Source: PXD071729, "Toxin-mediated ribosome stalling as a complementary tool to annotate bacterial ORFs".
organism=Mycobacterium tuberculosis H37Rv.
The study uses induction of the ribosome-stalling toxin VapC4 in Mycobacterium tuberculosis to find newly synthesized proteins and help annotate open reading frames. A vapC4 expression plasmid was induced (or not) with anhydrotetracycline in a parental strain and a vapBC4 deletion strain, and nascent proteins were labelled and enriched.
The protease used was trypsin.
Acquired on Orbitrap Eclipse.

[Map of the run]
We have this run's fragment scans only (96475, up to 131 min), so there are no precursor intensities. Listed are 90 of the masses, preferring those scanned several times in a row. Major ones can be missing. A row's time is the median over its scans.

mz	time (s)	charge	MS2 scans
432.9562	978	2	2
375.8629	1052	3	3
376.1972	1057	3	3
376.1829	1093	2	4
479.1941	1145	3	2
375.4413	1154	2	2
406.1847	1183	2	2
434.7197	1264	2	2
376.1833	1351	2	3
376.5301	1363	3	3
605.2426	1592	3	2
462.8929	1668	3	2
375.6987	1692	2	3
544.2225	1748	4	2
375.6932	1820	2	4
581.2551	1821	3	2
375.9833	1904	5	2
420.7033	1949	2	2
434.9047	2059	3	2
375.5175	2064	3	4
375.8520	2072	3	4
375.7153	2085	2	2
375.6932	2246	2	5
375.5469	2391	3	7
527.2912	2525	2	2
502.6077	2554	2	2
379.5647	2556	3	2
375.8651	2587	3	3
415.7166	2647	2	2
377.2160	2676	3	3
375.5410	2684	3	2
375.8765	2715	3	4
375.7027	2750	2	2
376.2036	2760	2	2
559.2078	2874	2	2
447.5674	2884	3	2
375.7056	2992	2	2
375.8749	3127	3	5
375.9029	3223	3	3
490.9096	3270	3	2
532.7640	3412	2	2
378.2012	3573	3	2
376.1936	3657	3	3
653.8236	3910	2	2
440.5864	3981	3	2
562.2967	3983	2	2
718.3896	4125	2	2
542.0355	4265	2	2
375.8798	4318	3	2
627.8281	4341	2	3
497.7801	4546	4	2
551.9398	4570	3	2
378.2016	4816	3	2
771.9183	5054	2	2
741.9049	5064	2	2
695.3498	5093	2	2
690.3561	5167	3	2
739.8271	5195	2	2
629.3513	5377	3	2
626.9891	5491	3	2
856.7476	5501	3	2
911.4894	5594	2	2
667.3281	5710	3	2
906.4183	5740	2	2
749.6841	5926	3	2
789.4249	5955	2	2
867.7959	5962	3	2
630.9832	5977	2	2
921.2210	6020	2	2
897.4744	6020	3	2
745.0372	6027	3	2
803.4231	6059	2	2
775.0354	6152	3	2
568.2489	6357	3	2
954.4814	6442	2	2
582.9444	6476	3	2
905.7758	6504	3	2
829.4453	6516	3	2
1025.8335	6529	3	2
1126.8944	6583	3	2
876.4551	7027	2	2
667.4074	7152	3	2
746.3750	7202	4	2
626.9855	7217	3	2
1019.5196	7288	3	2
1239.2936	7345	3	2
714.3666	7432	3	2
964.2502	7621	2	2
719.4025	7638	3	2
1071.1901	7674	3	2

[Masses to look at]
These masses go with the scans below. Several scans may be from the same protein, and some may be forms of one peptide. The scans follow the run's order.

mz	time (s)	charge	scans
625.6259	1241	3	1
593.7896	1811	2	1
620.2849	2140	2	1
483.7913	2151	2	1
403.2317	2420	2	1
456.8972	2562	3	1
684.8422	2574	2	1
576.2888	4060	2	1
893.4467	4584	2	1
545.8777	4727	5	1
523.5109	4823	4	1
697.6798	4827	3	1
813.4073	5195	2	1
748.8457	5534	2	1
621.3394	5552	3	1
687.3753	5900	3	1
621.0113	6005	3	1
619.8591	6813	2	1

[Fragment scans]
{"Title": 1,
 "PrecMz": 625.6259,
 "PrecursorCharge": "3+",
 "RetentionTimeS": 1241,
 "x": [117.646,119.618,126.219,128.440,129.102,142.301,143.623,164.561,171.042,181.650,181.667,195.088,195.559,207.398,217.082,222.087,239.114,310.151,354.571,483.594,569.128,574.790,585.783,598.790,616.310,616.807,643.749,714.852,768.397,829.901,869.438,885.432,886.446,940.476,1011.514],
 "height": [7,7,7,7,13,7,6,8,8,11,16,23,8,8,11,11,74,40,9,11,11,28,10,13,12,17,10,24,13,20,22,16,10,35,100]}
First choice: TDTEADQTKPGDEPKKD
Certainty: tentative
Not ruled out: nothing close
Protein: Probable conserved transmembrane protein (Rv2536, P95017), if the peptide is right
Explained peaks: 714.852 is y13 2+, 829.901 is y15 2+, 885.432 is y8, 217.082 is b2
Another precursor seems to contribute: THAATYQTASAK, charge 2, m/z 625.31; its peaks: 239.114 is b2, 310.151 is b3, 869.438 is y8, 940.476 is y9, 1011.514 is y10

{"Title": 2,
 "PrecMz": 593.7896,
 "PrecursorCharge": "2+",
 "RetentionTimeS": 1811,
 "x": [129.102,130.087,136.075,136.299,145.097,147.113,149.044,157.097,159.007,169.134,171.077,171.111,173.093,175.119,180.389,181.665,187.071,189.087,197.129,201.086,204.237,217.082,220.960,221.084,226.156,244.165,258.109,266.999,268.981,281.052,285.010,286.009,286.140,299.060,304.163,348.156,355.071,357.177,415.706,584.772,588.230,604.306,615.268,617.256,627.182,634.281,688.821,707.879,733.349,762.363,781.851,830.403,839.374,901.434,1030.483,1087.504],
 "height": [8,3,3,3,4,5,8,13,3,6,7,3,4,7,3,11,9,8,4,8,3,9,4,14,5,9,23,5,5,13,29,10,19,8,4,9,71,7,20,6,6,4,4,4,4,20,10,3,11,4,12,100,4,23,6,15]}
First choice: VGEAPVNSEER
Certainty: firm
Not ruled out: nothing close
Protein: Uncharacterized protein Rv2633c (Rv2633c, P9WL59)
Explained peaks: 830.403 is y7, 258.109 is internal-GEA, 901.434 is y8, 415.706 is y7 2+, 634.281 is y5, 286.140 is b3, 1087.504 is y10, 157.097 is b2, 733.349 is y6, 187.071 is internal-GE, 217.082 is internal-SE, 201.086 is internal-EA, 129.102 is a2, 189.087 is internal-SE-CO, 357.177 is b4, 175.119 is y1, 169.134 is internal-PV-CO, 1030.483 is y9, 304.163 is y2, 197.129 is internal-PV, 173.093 is internal-EA-CO, 617.256 is y5-NH3

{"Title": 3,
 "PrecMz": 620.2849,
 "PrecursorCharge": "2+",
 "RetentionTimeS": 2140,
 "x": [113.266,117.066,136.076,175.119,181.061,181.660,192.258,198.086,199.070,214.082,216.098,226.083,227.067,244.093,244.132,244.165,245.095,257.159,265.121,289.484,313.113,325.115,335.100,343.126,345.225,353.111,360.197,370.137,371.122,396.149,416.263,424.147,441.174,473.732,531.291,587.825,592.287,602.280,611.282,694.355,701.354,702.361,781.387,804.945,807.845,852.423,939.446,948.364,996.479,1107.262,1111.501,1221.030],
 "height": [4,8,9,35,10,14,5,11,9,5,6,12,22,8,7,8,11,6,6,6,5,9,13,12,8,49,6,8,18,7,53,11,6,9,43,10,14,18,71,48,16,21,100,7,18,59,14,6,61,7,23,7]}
First choice: QDGSASYDAAVR
Certainty: firm
Not ruled out: nothing close
Protein: Possible acyltransferase (Rv3816c, O07807)
Explained peaks: 781.387 is y7, 611.282 is precursor-H2O 2+, 996.479 is y10, 852.423 is y8, 416.263 is y4, 694.355 is y6, 531.291 is y5, 175.119 is y1, 1111.501 is y11, 227.067 is b2-NH3, 371.122 is b4-NH3, 939.446 is y9, 226.083 is b2-H2O, 136.076 is imm(Y), 345.225 is y3, 244.093 is b2, 370.137 is b4-H2O, 441.174 is b5-H2O, 948.364 is b10-H2O, 257.159 is y2-NH3, 216.098 is a2

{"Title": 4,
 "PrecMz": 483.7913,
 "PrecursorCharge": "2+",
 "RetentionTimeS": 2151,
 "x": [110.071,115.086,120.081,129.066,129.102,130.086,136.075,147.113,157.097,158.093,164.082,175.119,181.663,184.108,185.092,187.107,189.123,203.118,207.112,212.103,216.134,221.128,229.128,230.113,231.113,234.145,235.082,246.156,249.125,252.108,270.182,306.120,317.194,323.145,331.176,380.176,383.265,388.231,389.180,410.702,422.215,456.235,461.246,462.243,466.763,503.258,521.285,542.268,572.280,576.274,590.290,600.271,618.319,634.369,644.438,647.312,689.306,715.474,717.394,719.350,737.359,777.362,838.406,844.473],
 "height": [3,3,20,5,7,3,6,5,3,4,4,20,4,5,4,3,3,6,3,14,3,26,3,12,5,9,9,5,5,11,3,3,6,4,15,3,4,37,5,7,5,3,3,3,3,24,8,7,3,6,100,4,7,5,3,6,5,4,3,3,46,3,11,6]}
First choice: NHAVVLVSK
Certainty: good
Not ruled out: nothing close
Protein: Probable conserved integral membrane alanine and valine and leucine rich protein (Rv2690c, I6Y1H7)
Explained peaks: 252.108 is b2, 234.145 is y2, 235.082 is b2-NH3, 521.285 is b5, 129.102 is y1-H2O, 634.369 is b6, 147.113 is y1, 422.215 is b4, 715.474 is y7, 323.145 is b3, 644.438 is y6, 216.134 is y2-H2O, 110.071 is imm(H), 130.086 is y1-NH3, 306.120 is b3-NH3
Another precursor seems to contribute: GATFSDAAAR, charge 2, m/z 483.74; its peaks: 129.066 is b2, 175.119 is y1, 230.113 is b3, 246.156 is y2, 317.194 is y3, 388.231 is y4, 503.258 is y5, 590.290 is y6, 737.359 is y7, 838.406 is y8

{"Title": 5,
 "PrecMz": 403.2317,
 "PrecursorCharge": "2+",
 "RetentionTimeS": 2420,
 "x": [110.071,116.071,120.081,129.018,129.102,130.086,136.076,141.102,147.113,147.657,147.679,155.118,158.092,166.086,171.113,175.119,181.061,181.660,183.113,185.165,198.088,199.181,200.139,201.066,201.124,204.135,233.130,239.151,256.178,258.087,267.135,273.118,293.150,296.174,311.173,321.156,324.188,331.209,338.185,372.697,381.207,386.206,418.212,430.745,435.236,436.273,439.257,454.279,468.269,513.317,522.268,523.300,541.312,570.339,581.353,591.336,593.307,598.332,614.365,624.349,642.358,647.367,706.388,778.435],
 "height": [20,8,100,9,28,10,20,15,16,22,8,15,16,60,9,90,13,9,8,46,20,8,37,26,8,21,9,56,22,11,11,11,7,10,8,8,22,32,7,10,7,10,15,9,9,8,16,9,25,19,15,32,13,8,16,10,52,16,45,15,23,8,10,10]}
First choice: VIASPYR
Certainty: firm
Not ruled out: nothing close
Protein: Probable conserved integral membrane alanine and valine and leucine rich protein (Rv2690c, I6Y1H7)
Explained peaks: 175.119 is y1, 593.307 is y5, 185.165 is a2, 136.076 is imm(Y), 158.092 is y1-NH3, 418.212 is y3-NH3, 522.268 is y4, 706.388 is y6, 435.236 is y3, 321.156 is y2-NH3, 338.185 is y2

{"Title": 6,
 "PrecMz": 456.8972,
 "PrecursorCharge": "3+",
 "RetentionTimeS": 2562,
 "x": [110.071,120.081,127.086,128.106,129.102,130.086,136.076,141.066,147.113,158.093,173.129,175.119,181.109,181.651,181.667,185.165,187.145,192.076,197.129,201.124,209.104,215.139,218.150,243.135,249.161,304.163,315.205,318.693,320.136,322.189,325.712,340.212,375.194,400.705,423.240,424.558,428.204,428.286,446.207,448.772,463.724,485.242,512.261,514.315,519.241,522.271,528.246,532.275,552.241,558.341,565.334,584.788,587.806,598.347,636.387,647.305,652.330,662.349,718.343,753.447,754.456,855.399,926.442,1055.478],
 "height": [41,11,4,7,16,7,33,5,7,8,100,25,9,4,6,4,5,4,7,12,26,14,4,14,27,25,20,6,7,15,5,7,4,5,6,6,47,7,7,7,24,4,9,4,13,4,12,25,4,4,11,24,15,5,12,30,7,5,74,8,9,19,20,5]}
First choice: TVLEAHADVEER
Certainty: firm
Not ruled out: nothing close
Protein: Uncharacterized protein Rv2633c (Rv2633c, P9WL59)
Explained peaks: 173.129 is a2, 718.343 is y6, 428.204 is y7 2+, 110.071 is imm(H), 647.305 is y5, 209.104 is internal-AH, 304.163 is y2, 532.275 is y4, 175.119 is y1, 463.724 is y8 2+, 584.788 is y10 2+, 926.442 is y8, 855.399 is y7, 243.135 is internal-LE, 215.139 is internal-LE-CO, 519.241 is y9-H2O 2+, 201.124 is b2, 528.246 is y9 2+, 181.109 is internal-AH-CO, 158.093 is y1-NH3, 1055.478 is y9

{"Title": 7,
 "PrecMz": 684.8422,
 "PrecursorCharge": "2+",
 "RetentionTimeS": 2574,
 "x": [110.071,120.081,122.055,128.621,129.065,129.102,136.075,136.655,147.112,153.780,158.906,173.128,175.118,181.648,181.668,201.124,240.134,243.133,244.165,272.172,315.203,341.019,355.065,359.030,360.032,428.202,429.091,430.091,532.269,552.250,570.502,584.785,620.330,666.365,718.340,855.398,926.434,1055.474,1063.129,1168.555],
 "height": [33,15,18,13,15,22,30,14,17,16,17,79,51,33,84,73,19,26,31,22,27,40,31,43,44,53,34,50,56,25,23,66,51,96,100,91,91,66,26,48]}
The same neutral mass as scan 6, in a different charge state and at about the same time. Recurring here: that scan's y1, y4, y6, y7, y7 2+, y8, y9 and y10 2+.
First choice: TVLEAHADVEER
Certainty: firm
Not ruled out: nothing close
Protein: Uncharacterized protein Rv2633c (Rv2633c, P9WL59)
Explained peaks: 718.340 is y6, 926.434 is y8, 855.398 is y7, 173.128 is a2, 201.124 is b2, 584.785 is y10 2+, 1055.474 is y9, 532.269 is y4, 428.202 is y7 2+, 175.118 is y1, 1168.555 is y10, 110.071 is imm(H), 243.133 is internal-LE

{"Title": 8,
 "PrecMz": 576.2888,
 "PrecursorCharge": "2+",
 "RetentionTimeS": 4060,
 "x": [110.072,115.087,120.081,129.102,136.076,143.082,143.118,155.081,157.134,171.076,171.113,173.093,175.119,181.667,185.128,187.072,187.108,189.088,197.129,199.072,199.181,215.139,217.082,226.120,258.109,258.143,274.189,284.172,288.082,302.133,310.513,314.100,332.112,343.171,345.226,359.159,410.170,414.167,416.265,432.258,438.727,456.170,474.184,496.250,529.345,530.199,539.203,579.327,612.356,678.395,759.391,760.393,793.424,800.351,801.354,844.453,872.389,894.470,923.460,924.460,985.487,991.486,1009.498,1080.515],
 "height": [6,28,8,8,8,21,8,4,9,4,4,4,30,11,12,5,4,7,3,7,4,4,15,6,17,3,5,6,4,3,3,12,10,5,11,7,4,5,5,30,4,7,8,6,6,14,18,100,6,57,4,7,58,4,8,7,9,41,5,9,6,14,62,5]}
First choice: AADTDVFSAVR
Certainty: firm
Not ruled out: nothing close
Protein: Probable conserved transmembrane protein (Rv2536, P95017)
Explained peaks: 579.327 is y5, 1009.498 is y9, 793.424 is y7, 678.395 is y6, 894.470 is y8, 175.119 is y1, 432.258 is y4, 115.087 is a2, 143.082 is b2, 258.109 is b3, 217.082 is internal-DT, 991.486 is y9-H2O, 314.100 is internal-DTD-H2O, 345.226 is y3, 332.112 is internal-DTD, 120.081 is imm(F), 474.184 is b5, 143.118 is internal-AV-CO, 456.170 is b5-H2O, 199.072 is internal-DT-H2O, 189.088 is internal-DT-CO, 359.159 is b4, 496.250 is y9-H2O 2+, 187.072 is internal-AD, 274.189 is y2, 171.113 is internal-AV, 258.143 is internal-SAV

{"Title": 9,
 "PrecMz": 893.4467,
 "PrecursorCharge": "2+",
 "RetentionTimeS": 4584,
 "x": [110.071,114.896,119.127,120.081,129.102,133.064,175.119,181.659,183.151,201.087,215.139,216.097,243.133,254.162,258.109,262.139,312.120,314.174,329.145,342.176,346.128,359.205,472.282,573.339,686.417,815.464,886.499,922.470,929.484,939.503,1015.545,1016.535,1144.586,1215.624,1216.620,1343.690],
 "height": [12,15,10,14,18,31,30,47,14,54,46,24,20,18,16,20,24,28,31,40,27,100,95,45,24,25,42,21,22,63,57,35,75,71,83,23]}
First choice: ELAEQAEEAEITLPSR
Certainty: firm
Not ruled out: nothing close
Protein: Probable conserved integral membrane alanine and valine and leucine rich protein (Rv2690c, I6Y1H7)
Explained peaks: 359.205 is y3, 472.282 is y4, 1216.620 is y11 M+1, 1144.586 is y10, 1215.624 is y11, 1015.545 is y9, 201.087 is internal-AE, 215.139 is a2, 573.339 is y5, 886.499 is y8, 342.176 is y3-NH3, 329.145 is internal-AEQ, 175.119 is y1, 314.174 is b3, 815.464 is y7, 686.417 is y6, 1343.690 is y12, 243.133 is b2, 258.109 is internal-EQ

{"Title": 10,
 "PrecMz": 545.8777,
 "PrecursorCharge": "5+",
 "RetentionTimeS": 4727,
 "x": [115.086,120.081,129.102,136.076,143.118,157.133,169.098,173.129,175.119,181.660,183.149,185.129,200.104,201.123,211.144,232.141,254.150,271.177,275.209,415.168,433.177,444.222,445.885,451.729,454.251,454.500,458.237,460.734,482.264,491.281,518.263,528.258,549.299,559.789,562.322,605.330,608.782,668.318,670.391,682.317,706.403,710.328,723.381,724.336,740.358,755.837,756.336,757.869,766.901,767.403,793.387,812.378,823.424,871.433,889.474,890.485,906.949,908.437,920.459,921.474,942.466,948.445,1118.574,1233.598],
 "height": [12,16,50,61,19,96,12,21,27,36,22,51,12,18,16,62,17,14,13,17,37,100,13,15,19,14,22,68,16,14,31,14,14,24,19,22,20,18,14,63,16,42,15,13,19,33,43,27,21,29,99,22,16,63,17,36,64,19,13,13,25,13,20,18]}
First choice: IEDDLYYPALSAAGKPITGTHAEHR
Certainty: good
Not ruled out: nothing close
Protein: Uncharacterized protein Rv2633c (Rv2633c, P9WL59)
Explained peaks: 871.433 is y24 3+, 136.076 is imm(Y), 767.403 is y15 2+ M+1, 175.119 is y1, 559.789 is y10 2+, 605.330 is y18 3+, 766.901 is y15 2+, 1118.574 is y10, 908.437 is y8, 723.381 is y14 2+, 549.299 is y16 3+

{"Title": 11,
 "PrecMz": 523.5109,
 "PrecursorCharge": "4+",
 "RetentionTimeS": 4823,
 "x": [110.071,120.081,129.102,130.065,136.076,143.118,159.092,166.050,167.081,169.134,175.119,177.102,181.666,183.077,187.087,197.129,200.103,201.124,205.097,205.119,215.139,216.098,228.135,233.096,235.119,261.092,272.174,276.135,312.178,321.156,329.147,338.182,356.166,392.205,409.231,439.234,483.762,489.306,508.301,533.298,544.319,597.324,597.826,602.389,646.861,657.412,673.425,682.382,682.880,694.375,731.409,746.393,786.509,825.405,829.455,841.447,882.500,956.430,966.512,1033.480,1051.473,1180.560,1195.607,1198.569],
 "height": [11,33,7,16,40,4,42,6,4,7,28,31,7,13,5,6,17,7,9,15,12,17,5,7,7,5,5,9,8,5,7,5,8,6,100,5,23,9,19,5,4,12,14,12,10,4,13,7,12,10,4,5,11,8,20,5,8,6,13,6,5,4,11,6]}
First choice: AQELYGPHPAGEFWVPHR
Certainty: firm
Not ruled out: nothing close
Protein: Possible acyltransferase (Rv3816c, O07807)
Explained peaks: 409.231 is y3, 159.092 is imm(W), 136.076 is imm(Y), 120.081 is imm(F), 175.119 is y1, 508.301 is y4, 200.103 is b2, 205.119 is y3 2+, 183.077 is b2-NH3, 1195.607 is y10, 110.071 is imm(H), 694.375 is y5, 312.178 is y2, 825.405 is y14 2+, 329.147 is b3, 235.119 is internal-PH, 169.134 is internal-VP-CO, 197.129 is internal-VP, 392.205 is y3-NH3, 841.447 is y6
Another precursor seems to contribute: EMLAITGAIK, charge 2, m/z 523.80; its peaks: 261.092 is b2, 489.306 is y5, 602.389 is y6, 673.425 is y7, 786.509 is y8

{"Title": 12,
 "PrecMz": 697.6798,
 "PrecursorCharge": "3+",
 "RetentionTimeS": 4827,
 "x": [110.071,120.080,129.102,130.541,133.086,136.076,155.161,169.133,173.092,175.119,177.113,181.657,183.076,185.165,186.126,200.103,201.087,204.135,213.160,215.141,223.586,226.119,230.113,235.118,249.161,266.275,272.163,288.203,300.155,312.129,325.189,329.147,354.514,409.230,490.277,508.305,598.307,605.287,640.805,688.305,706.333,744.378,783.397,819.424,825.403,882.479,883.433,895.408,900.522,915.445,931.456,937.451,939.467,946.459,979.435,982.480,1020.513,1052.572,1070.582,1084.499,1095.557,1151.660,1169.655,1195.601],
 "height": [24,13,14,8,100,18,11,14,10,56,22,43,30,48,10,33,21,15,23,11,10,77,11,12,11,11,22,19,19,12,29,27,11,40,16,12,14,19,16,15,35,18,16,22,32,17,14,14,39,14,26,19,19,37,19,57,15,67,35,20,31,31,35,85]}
The same neutral mass as scan 11, in a different charge state and at about the same time. The peaks in common include that scan's b2, b3, y1, y3, y4, y10 and y14 2+.
First choice: AQELYGPHPAGEFWVPHR
Certainty: good
Not ruled out: nothing close
Protein: Possible acyltransferase (Rv3816c, O07807)
Explained peaks: 1195.601 is y10, 226.119 is internal-PAG, 175.119 is y1, 409.230 is y3, 946.459 is y16 2+, 200.103 is b2, 825.403 is y14 2+, 183.076 is b2-NH3, 329.147 is b3, 110.071 is imm(H), 937.451 is y16-H2O 2+, 605.287 is b5, 136.076 is imm(Y), 688.305 is internal-PAGEFW, 598.307 is y10 2+, 120.080 is imm(F), 508.305 is y4

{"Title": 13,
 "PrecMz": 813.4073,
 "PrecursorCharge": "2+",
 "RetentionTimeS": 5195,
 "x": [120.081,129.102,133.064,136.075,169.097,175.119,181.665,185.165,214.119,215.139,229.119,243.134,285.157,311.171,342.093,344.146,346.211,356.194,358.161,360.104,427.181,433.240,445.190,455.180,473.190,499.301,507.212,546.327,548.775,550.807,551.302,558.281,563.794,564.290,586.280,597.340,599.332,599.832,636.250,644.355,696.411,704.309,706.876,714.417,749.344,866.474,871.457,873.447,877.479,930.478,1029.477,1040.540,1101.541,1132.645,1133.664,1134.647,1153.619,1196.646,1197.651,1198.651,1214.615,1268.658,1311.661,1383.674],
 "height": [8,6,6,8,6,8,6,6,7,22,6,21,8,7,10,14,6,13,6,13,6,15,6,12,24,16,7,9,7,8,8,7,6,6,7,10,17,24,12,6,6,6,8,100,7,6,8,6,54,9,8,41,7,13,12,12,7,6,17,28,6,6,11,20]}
First choice: IEDDLYYPALSAAGK
Certainty: firm
Not ruled out: nothing close
Protein: Uncharacterized protein Rv2633c (Rv2633c, P9WL59)
Explained peaks: 714.417 is y8, 877.479 is y9, 1040.540 is y10, 473.190 is b4, 215.139 is a2, 243.134 is b2, 1383.674 is y13, 433.240 is y5, 344.146 is internal-DDL, 360.104 is internal-EDD, 455.180 is b4-H2O, 342.093 is internal-EDD-H2O, 546.327 is y6, 136.075 is imm(Y), 558.281 is a5, 507.212 is internal-DDLY, 586.280 is b5, 1153.619 is y11, 749.344 is b6, 445.190 is a4, 169.097 is internal-PA, 696.411 is y8-H2O, 229.119 is internal-DL, 1268.658 is y12, 346.211 is y4, 129.102 is y1-H2O, 358.161 is b3

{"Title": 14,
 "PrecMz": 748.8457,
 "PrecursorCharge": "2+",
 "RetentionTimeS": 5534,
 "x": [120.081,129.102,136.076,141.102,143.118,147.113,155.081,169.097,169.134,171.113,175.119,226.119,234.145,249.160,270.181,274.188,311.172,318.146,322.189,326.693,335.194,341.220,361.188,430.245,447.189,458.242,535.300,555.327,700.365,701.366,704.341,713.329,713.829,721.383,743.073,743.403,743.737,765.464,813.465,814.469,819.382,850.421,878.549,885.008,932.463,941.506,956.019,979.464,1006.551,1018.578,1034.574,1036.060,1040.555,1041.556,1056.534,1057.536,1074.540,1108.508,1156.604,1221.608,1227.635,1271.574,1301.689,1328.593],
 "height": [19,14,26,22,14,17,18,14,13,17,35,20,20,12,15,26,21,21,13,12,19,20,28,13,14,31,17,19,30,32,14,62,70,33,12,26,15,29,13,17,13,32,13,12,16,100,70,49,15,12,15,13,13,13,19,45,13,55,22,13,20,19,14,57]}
First choice: APGYEEEWNVFR
Certainty: firm
Not ruled out: nothing close
Protein: Uncharacterized protein Rv2633c (Rv2633c, P9WL59)
Explained peaks: 713.829 is y11 2+ M+1, 713.329 is y11 2+, 1328.593 is y10, 1108.508 is y8, 979.464 is y7, 175.119 is y1, 721.383 is y5, 850.421 is y6, 361.188 is internal-NVF, 136.076 is imm(Y), 141.102 is a2, 318.146 is internal-PGY, 226.119 is b3, 1271.574 is y9, 120.081 is imm(F), 535.300 is y4, 447.189 is internal-PGYE, 169.097 is b2, 322.189 is y2
Another precursor seems to contribute: VRDLAPLLQFNRPQFDTSK, charge 3, m/z 749.08; its peaks: 147.113 is y1, 234.145 is y2, 335.194 is y3, 555.327 is b5, 765.464 is b7, 878.549 is b8

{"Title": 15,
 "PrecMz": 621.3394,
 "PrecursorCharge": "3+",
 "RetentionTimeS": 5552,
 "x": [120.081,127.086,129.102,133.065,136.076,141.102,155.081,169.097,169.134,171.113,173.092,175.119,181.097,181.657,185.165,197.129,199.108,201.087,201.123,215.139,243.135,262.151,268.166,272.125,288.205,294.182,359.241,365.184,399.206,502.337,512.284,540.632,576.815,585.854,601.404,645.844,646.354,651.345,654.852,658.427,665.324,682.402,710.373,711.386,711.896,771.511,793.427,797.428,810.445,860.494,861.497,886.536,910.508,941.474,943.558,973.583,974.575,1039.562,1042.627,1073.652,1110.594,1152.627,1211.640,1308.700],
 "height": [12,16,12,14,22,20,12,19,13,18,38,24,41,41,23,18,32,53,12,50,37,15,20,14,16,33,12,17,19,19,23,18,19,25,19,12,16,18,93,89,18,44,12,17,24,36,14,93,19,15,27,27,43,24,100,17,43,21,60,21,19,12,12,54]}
First choice: IEPTLPTAELN(+0.98)GLLHSR
Certainty: firm
Not ruled out: nothing close
Protein: Possible acyltransferase (Rv3816c, O07807)
Explained peaks: 797.428 is y7, 654.852 is y12 2+, 1308.700 is y12, 215.139 is a2, 682.402 is y6, 910.508 is y8, 243.135 is b2, 175.119 is y1, 1039.562 is y9, 399.206 is y3, 1110.594 is y10, 810.445 is y15 2+, 540.632 is y15 3+, 711.386 is y13 2+, 262.151 is y2, 645.844 is y12-H2O 2+, 1211.640 is y11

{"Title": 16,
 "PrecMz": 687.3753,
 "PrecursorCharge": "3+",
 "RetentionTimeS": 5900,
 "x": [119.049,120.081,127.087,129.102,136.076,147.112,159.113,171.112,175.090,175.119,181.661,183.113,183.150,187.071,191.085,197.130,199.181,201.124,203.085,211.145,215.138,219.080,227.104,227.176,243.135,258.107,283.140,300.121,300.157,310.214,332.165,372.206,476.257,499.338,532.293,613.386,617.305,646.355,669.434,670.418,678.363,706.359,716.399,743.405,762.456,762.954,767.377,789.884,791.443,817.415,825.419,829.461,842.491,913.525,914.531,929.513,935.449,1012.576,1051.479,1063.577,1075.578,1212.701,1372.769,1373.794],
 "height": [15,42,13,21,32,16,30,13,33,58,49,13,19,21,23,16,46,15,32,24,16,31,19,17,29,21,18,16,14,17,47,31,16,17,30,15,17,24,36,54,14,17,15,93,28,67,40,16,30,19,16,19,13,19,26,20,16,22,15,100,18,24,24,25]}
First choice: M(+15.99)AIEAGVPIVPHIVWGAQR
Certainty: tentative
Not ruled out: nothing close
Protein: Possible acyltransferase (Rv3816c, O07807), if the peptide is right
Explained peaks: 1063.577 is y9, 175.119 is y1, 332.165 is b3, 767.377 is b8-H2O, 219.080 is b2, 532.293 is y9 2+, 1372.769 is y12, 191.085 is a2, 258.107 is internal-EAG, 829.461 is y7, 310.214 is internal-VPI, 617.305 is y5

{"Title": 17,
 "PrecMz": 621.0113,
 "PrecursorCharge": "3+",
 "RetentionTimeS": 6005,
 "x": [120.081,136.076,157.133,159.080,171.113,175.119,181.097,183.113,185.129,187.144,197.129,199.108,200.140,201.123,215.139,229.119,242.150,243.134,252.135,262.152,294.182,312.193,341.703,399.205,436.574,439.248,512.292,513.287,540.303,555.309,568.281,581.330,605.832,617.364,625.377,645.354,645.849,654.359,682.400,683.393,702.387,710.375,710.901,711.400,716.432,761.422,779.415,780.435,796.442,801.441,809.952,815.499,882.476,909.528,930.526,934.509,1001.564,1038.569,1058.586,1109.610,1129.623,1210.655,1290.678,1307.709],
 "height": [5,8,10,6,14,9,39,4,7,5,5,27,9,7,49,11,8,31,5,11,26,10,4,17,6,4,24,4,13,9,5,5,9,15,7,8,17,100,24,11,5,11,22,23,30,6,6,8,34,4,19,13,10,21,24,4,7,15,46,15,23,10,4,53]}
Against scan 15, the neutral mass is about 0.98 Da lighter. The peaks in common include scan 15's b2, y1, y2, y3 and y6. Shifted by that mass: scan 15's y7 to 796.442, y8 to 909.528, y9 to 1038.569, y10 to 1109.610, y11 to 1210.655.
First choice: IEPTLPTAELNGLLHSR
Certainty: firm
Not ruled out: nothing close
Protein: Possible acyltransferase (Rv3816c, O07807)
Explained peaks: 654.359 is y12 2+, 1307.709 is y12, 215.139 is a2, 181.097 is internal-PT-H2O, 796.442 is y7, 243.134 is b2, 199.108 is internal-PT, 512.292 is y4, 682.400 is y6, 711.400 is y13 2+ M+1, 710.901 is y13 2+, 909.528 is y8, 809.952 is y15 2+, 645.849 is y12-NH3 2+, 399.205 is y3, 1038.569 is y9, 1109.610 is y10, 171.113 is internal-GL, 540.303 is y15 3+, 262.152 is y2, 1210.655 is y11, 312.193 is a3, 175.119 is y1, 605.832 is y11 2+, 555.309 is y10 2+, 645.354 is y12-H2O 2+, 625.377 is y5, 761.422 is y14 2+, 779.415 is y7-NH3, 702.387 is y13-NH3 2+, 581.330 is internal-PTLPTA, 341.703 is y6 2+, 801.441 is y15-NH3 2+, 1290.678 is y12-NH3
Another precursor seems to contribute: IAGADVVSELLR, charge 2, m/z 621.86; its peaks: 185.129 is b2, 242.150 is b3, 617.364 is y5, 716.432 is y6, 815.499 is y7, 930.526 is y8, 1001.564 is y9, 1058.586 is y10, 1129.623 is y11

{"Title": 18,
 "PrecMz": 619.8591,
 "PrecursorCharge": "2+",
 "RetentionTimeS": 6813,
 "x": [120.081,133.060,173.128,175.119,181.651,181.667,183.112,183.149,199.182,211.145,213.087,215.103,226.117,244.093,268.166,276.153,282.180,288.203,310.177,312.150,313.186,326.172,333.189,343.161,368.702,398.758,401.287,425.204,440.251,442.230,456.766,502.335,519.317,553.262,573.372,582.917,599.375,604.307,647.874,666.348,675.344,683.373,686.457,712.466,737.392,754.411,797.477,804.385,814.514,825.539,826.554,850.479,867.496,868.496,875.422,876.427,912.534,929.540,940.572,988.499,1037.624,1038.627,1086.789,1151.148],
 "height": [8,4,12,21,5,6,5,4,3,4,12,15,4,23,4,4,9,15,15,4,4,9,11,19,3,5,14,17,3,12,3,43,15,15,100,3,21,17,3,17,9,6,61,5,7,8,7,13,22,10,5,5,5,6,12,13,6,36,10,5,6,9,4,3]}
First choice: (-17.03)-QVVDQLATLLR
Certainty: firm
Not ruled out: nothing close
Protein: Uncharacterized protein Rv2633c (Rv2633c, P9WL59)
Explained peaks: 573.372 is y5, 686.457 is y6, 502.335 is y4, 929.540 is y8, 244.093 is internal-DQ, 814.514 is y7, 175.119 is y1, 343.161 is internal-VDQ, 666.348 is b6, 425.204 is b4, 215.103 is internal-VD, 553.262 is b5, 310.177 is b3, 288.203 is y2, 401.287 is y3, 442.230 is internal-VVDQ, 282.180 is a3, 183.112 is a2, 398.758 is y7-H2O 2+, 456.766 is y8-NH3 2+
Another precursor seems to contribute: QAIDLAAALLAEAGVDSAR, charge 3, m/z 619.00; its peaks: 313.186 is b3, 333.189 is y3, 604.307 is y6, 675.344 is y7, 683.373 is b7, 754.411 is b8, 804.385 is y8, 867.496 is b9, 875.422 is y9

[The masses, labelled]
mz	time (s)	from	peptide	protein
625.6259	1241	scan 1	TDTEADQTKPGDEPKKD (uncertain)	Probable conserved transmembrane protein (P95017), if the peptide is right
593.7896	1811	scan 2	VGEAPVNSEER	Rv2633c
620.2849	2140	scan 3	QDGSASYDAAVR	Possible acyltransferase (O07807)
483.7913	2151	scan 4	NHAVVLVSK	Probable conserved integral membrane alanine and valine and leucine rich protein (I6Y1H7)
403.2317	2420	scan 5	VIASPYR	Probable conserved integral membrane alanine and valine and leucine rich protein (I6Y1H7)
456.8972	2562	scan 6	TVLEAHADVEER	Rv2633c
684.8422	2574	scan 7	TVLEAHADVEER	Rv2633c
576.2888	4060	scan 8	AADTDVFSAVR	Probable conserved transmembrane protein (P95017)
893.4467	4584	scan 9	ELAEQAEEAEITLPSR	Probable conserved integral membrane alanine and valine and leucine rich protein (I6Y1H7)
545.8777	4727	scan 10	IEDDLYYPALSAAGKPITGTHAEHR	Rv2633c
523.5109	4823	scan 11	AQELYGPHPAGEFWVPHR	Possible acyltransferase (O07807)
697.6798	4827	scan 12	AQELYGPHPAGEFWVPHR	Possible acyltransferase (O07807)
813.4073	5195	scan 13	IEDDLYYPALSAAGK	Rv2633c
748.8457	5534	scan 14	APGYEEEWNVFR	Rv2633c
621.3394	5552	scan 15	IEPTLPTAELN(+0.98)GLLHSR	Possible acyltransferase (O07807)
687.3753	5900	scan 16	M(+15.99)AIEAGVPIVPHIVWGAQR (uncertain)	Possible acyltransferase (O07807), if the peptide is right
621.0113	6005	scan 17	IEPTLPTAELNGLLHSR	Possible acyltransferase (O07807)
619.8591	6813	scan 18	(-17.03)-QVVDQLATLLR	Rv2633c

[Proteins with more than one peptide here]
- Scans 2, 6, 7, 10, 13, 14 and 18: 6 peptides of Uncharacterized protein Rv2633c (Rv2633c, P9WL59). These scans cover residues 21-31, 48-83 and 88-111 of its 161 residues.
- Scans 3, 11, 12, 15 and 17: 3 peptides of Possible acyltransferase (Rv3816c, O07807). These scans cover residues 94-105, 180-196 and 204-221 of its 259 residues. Scan 16 may belong here too.
- Scans 4, 5 and 9: 3 peptides of Probable conserved integral membrane alanine and valine and leucine rich protein (Rv2690c, I6Y1H7). These scans cover residues 493-517 and 567-573 of its 657 residues.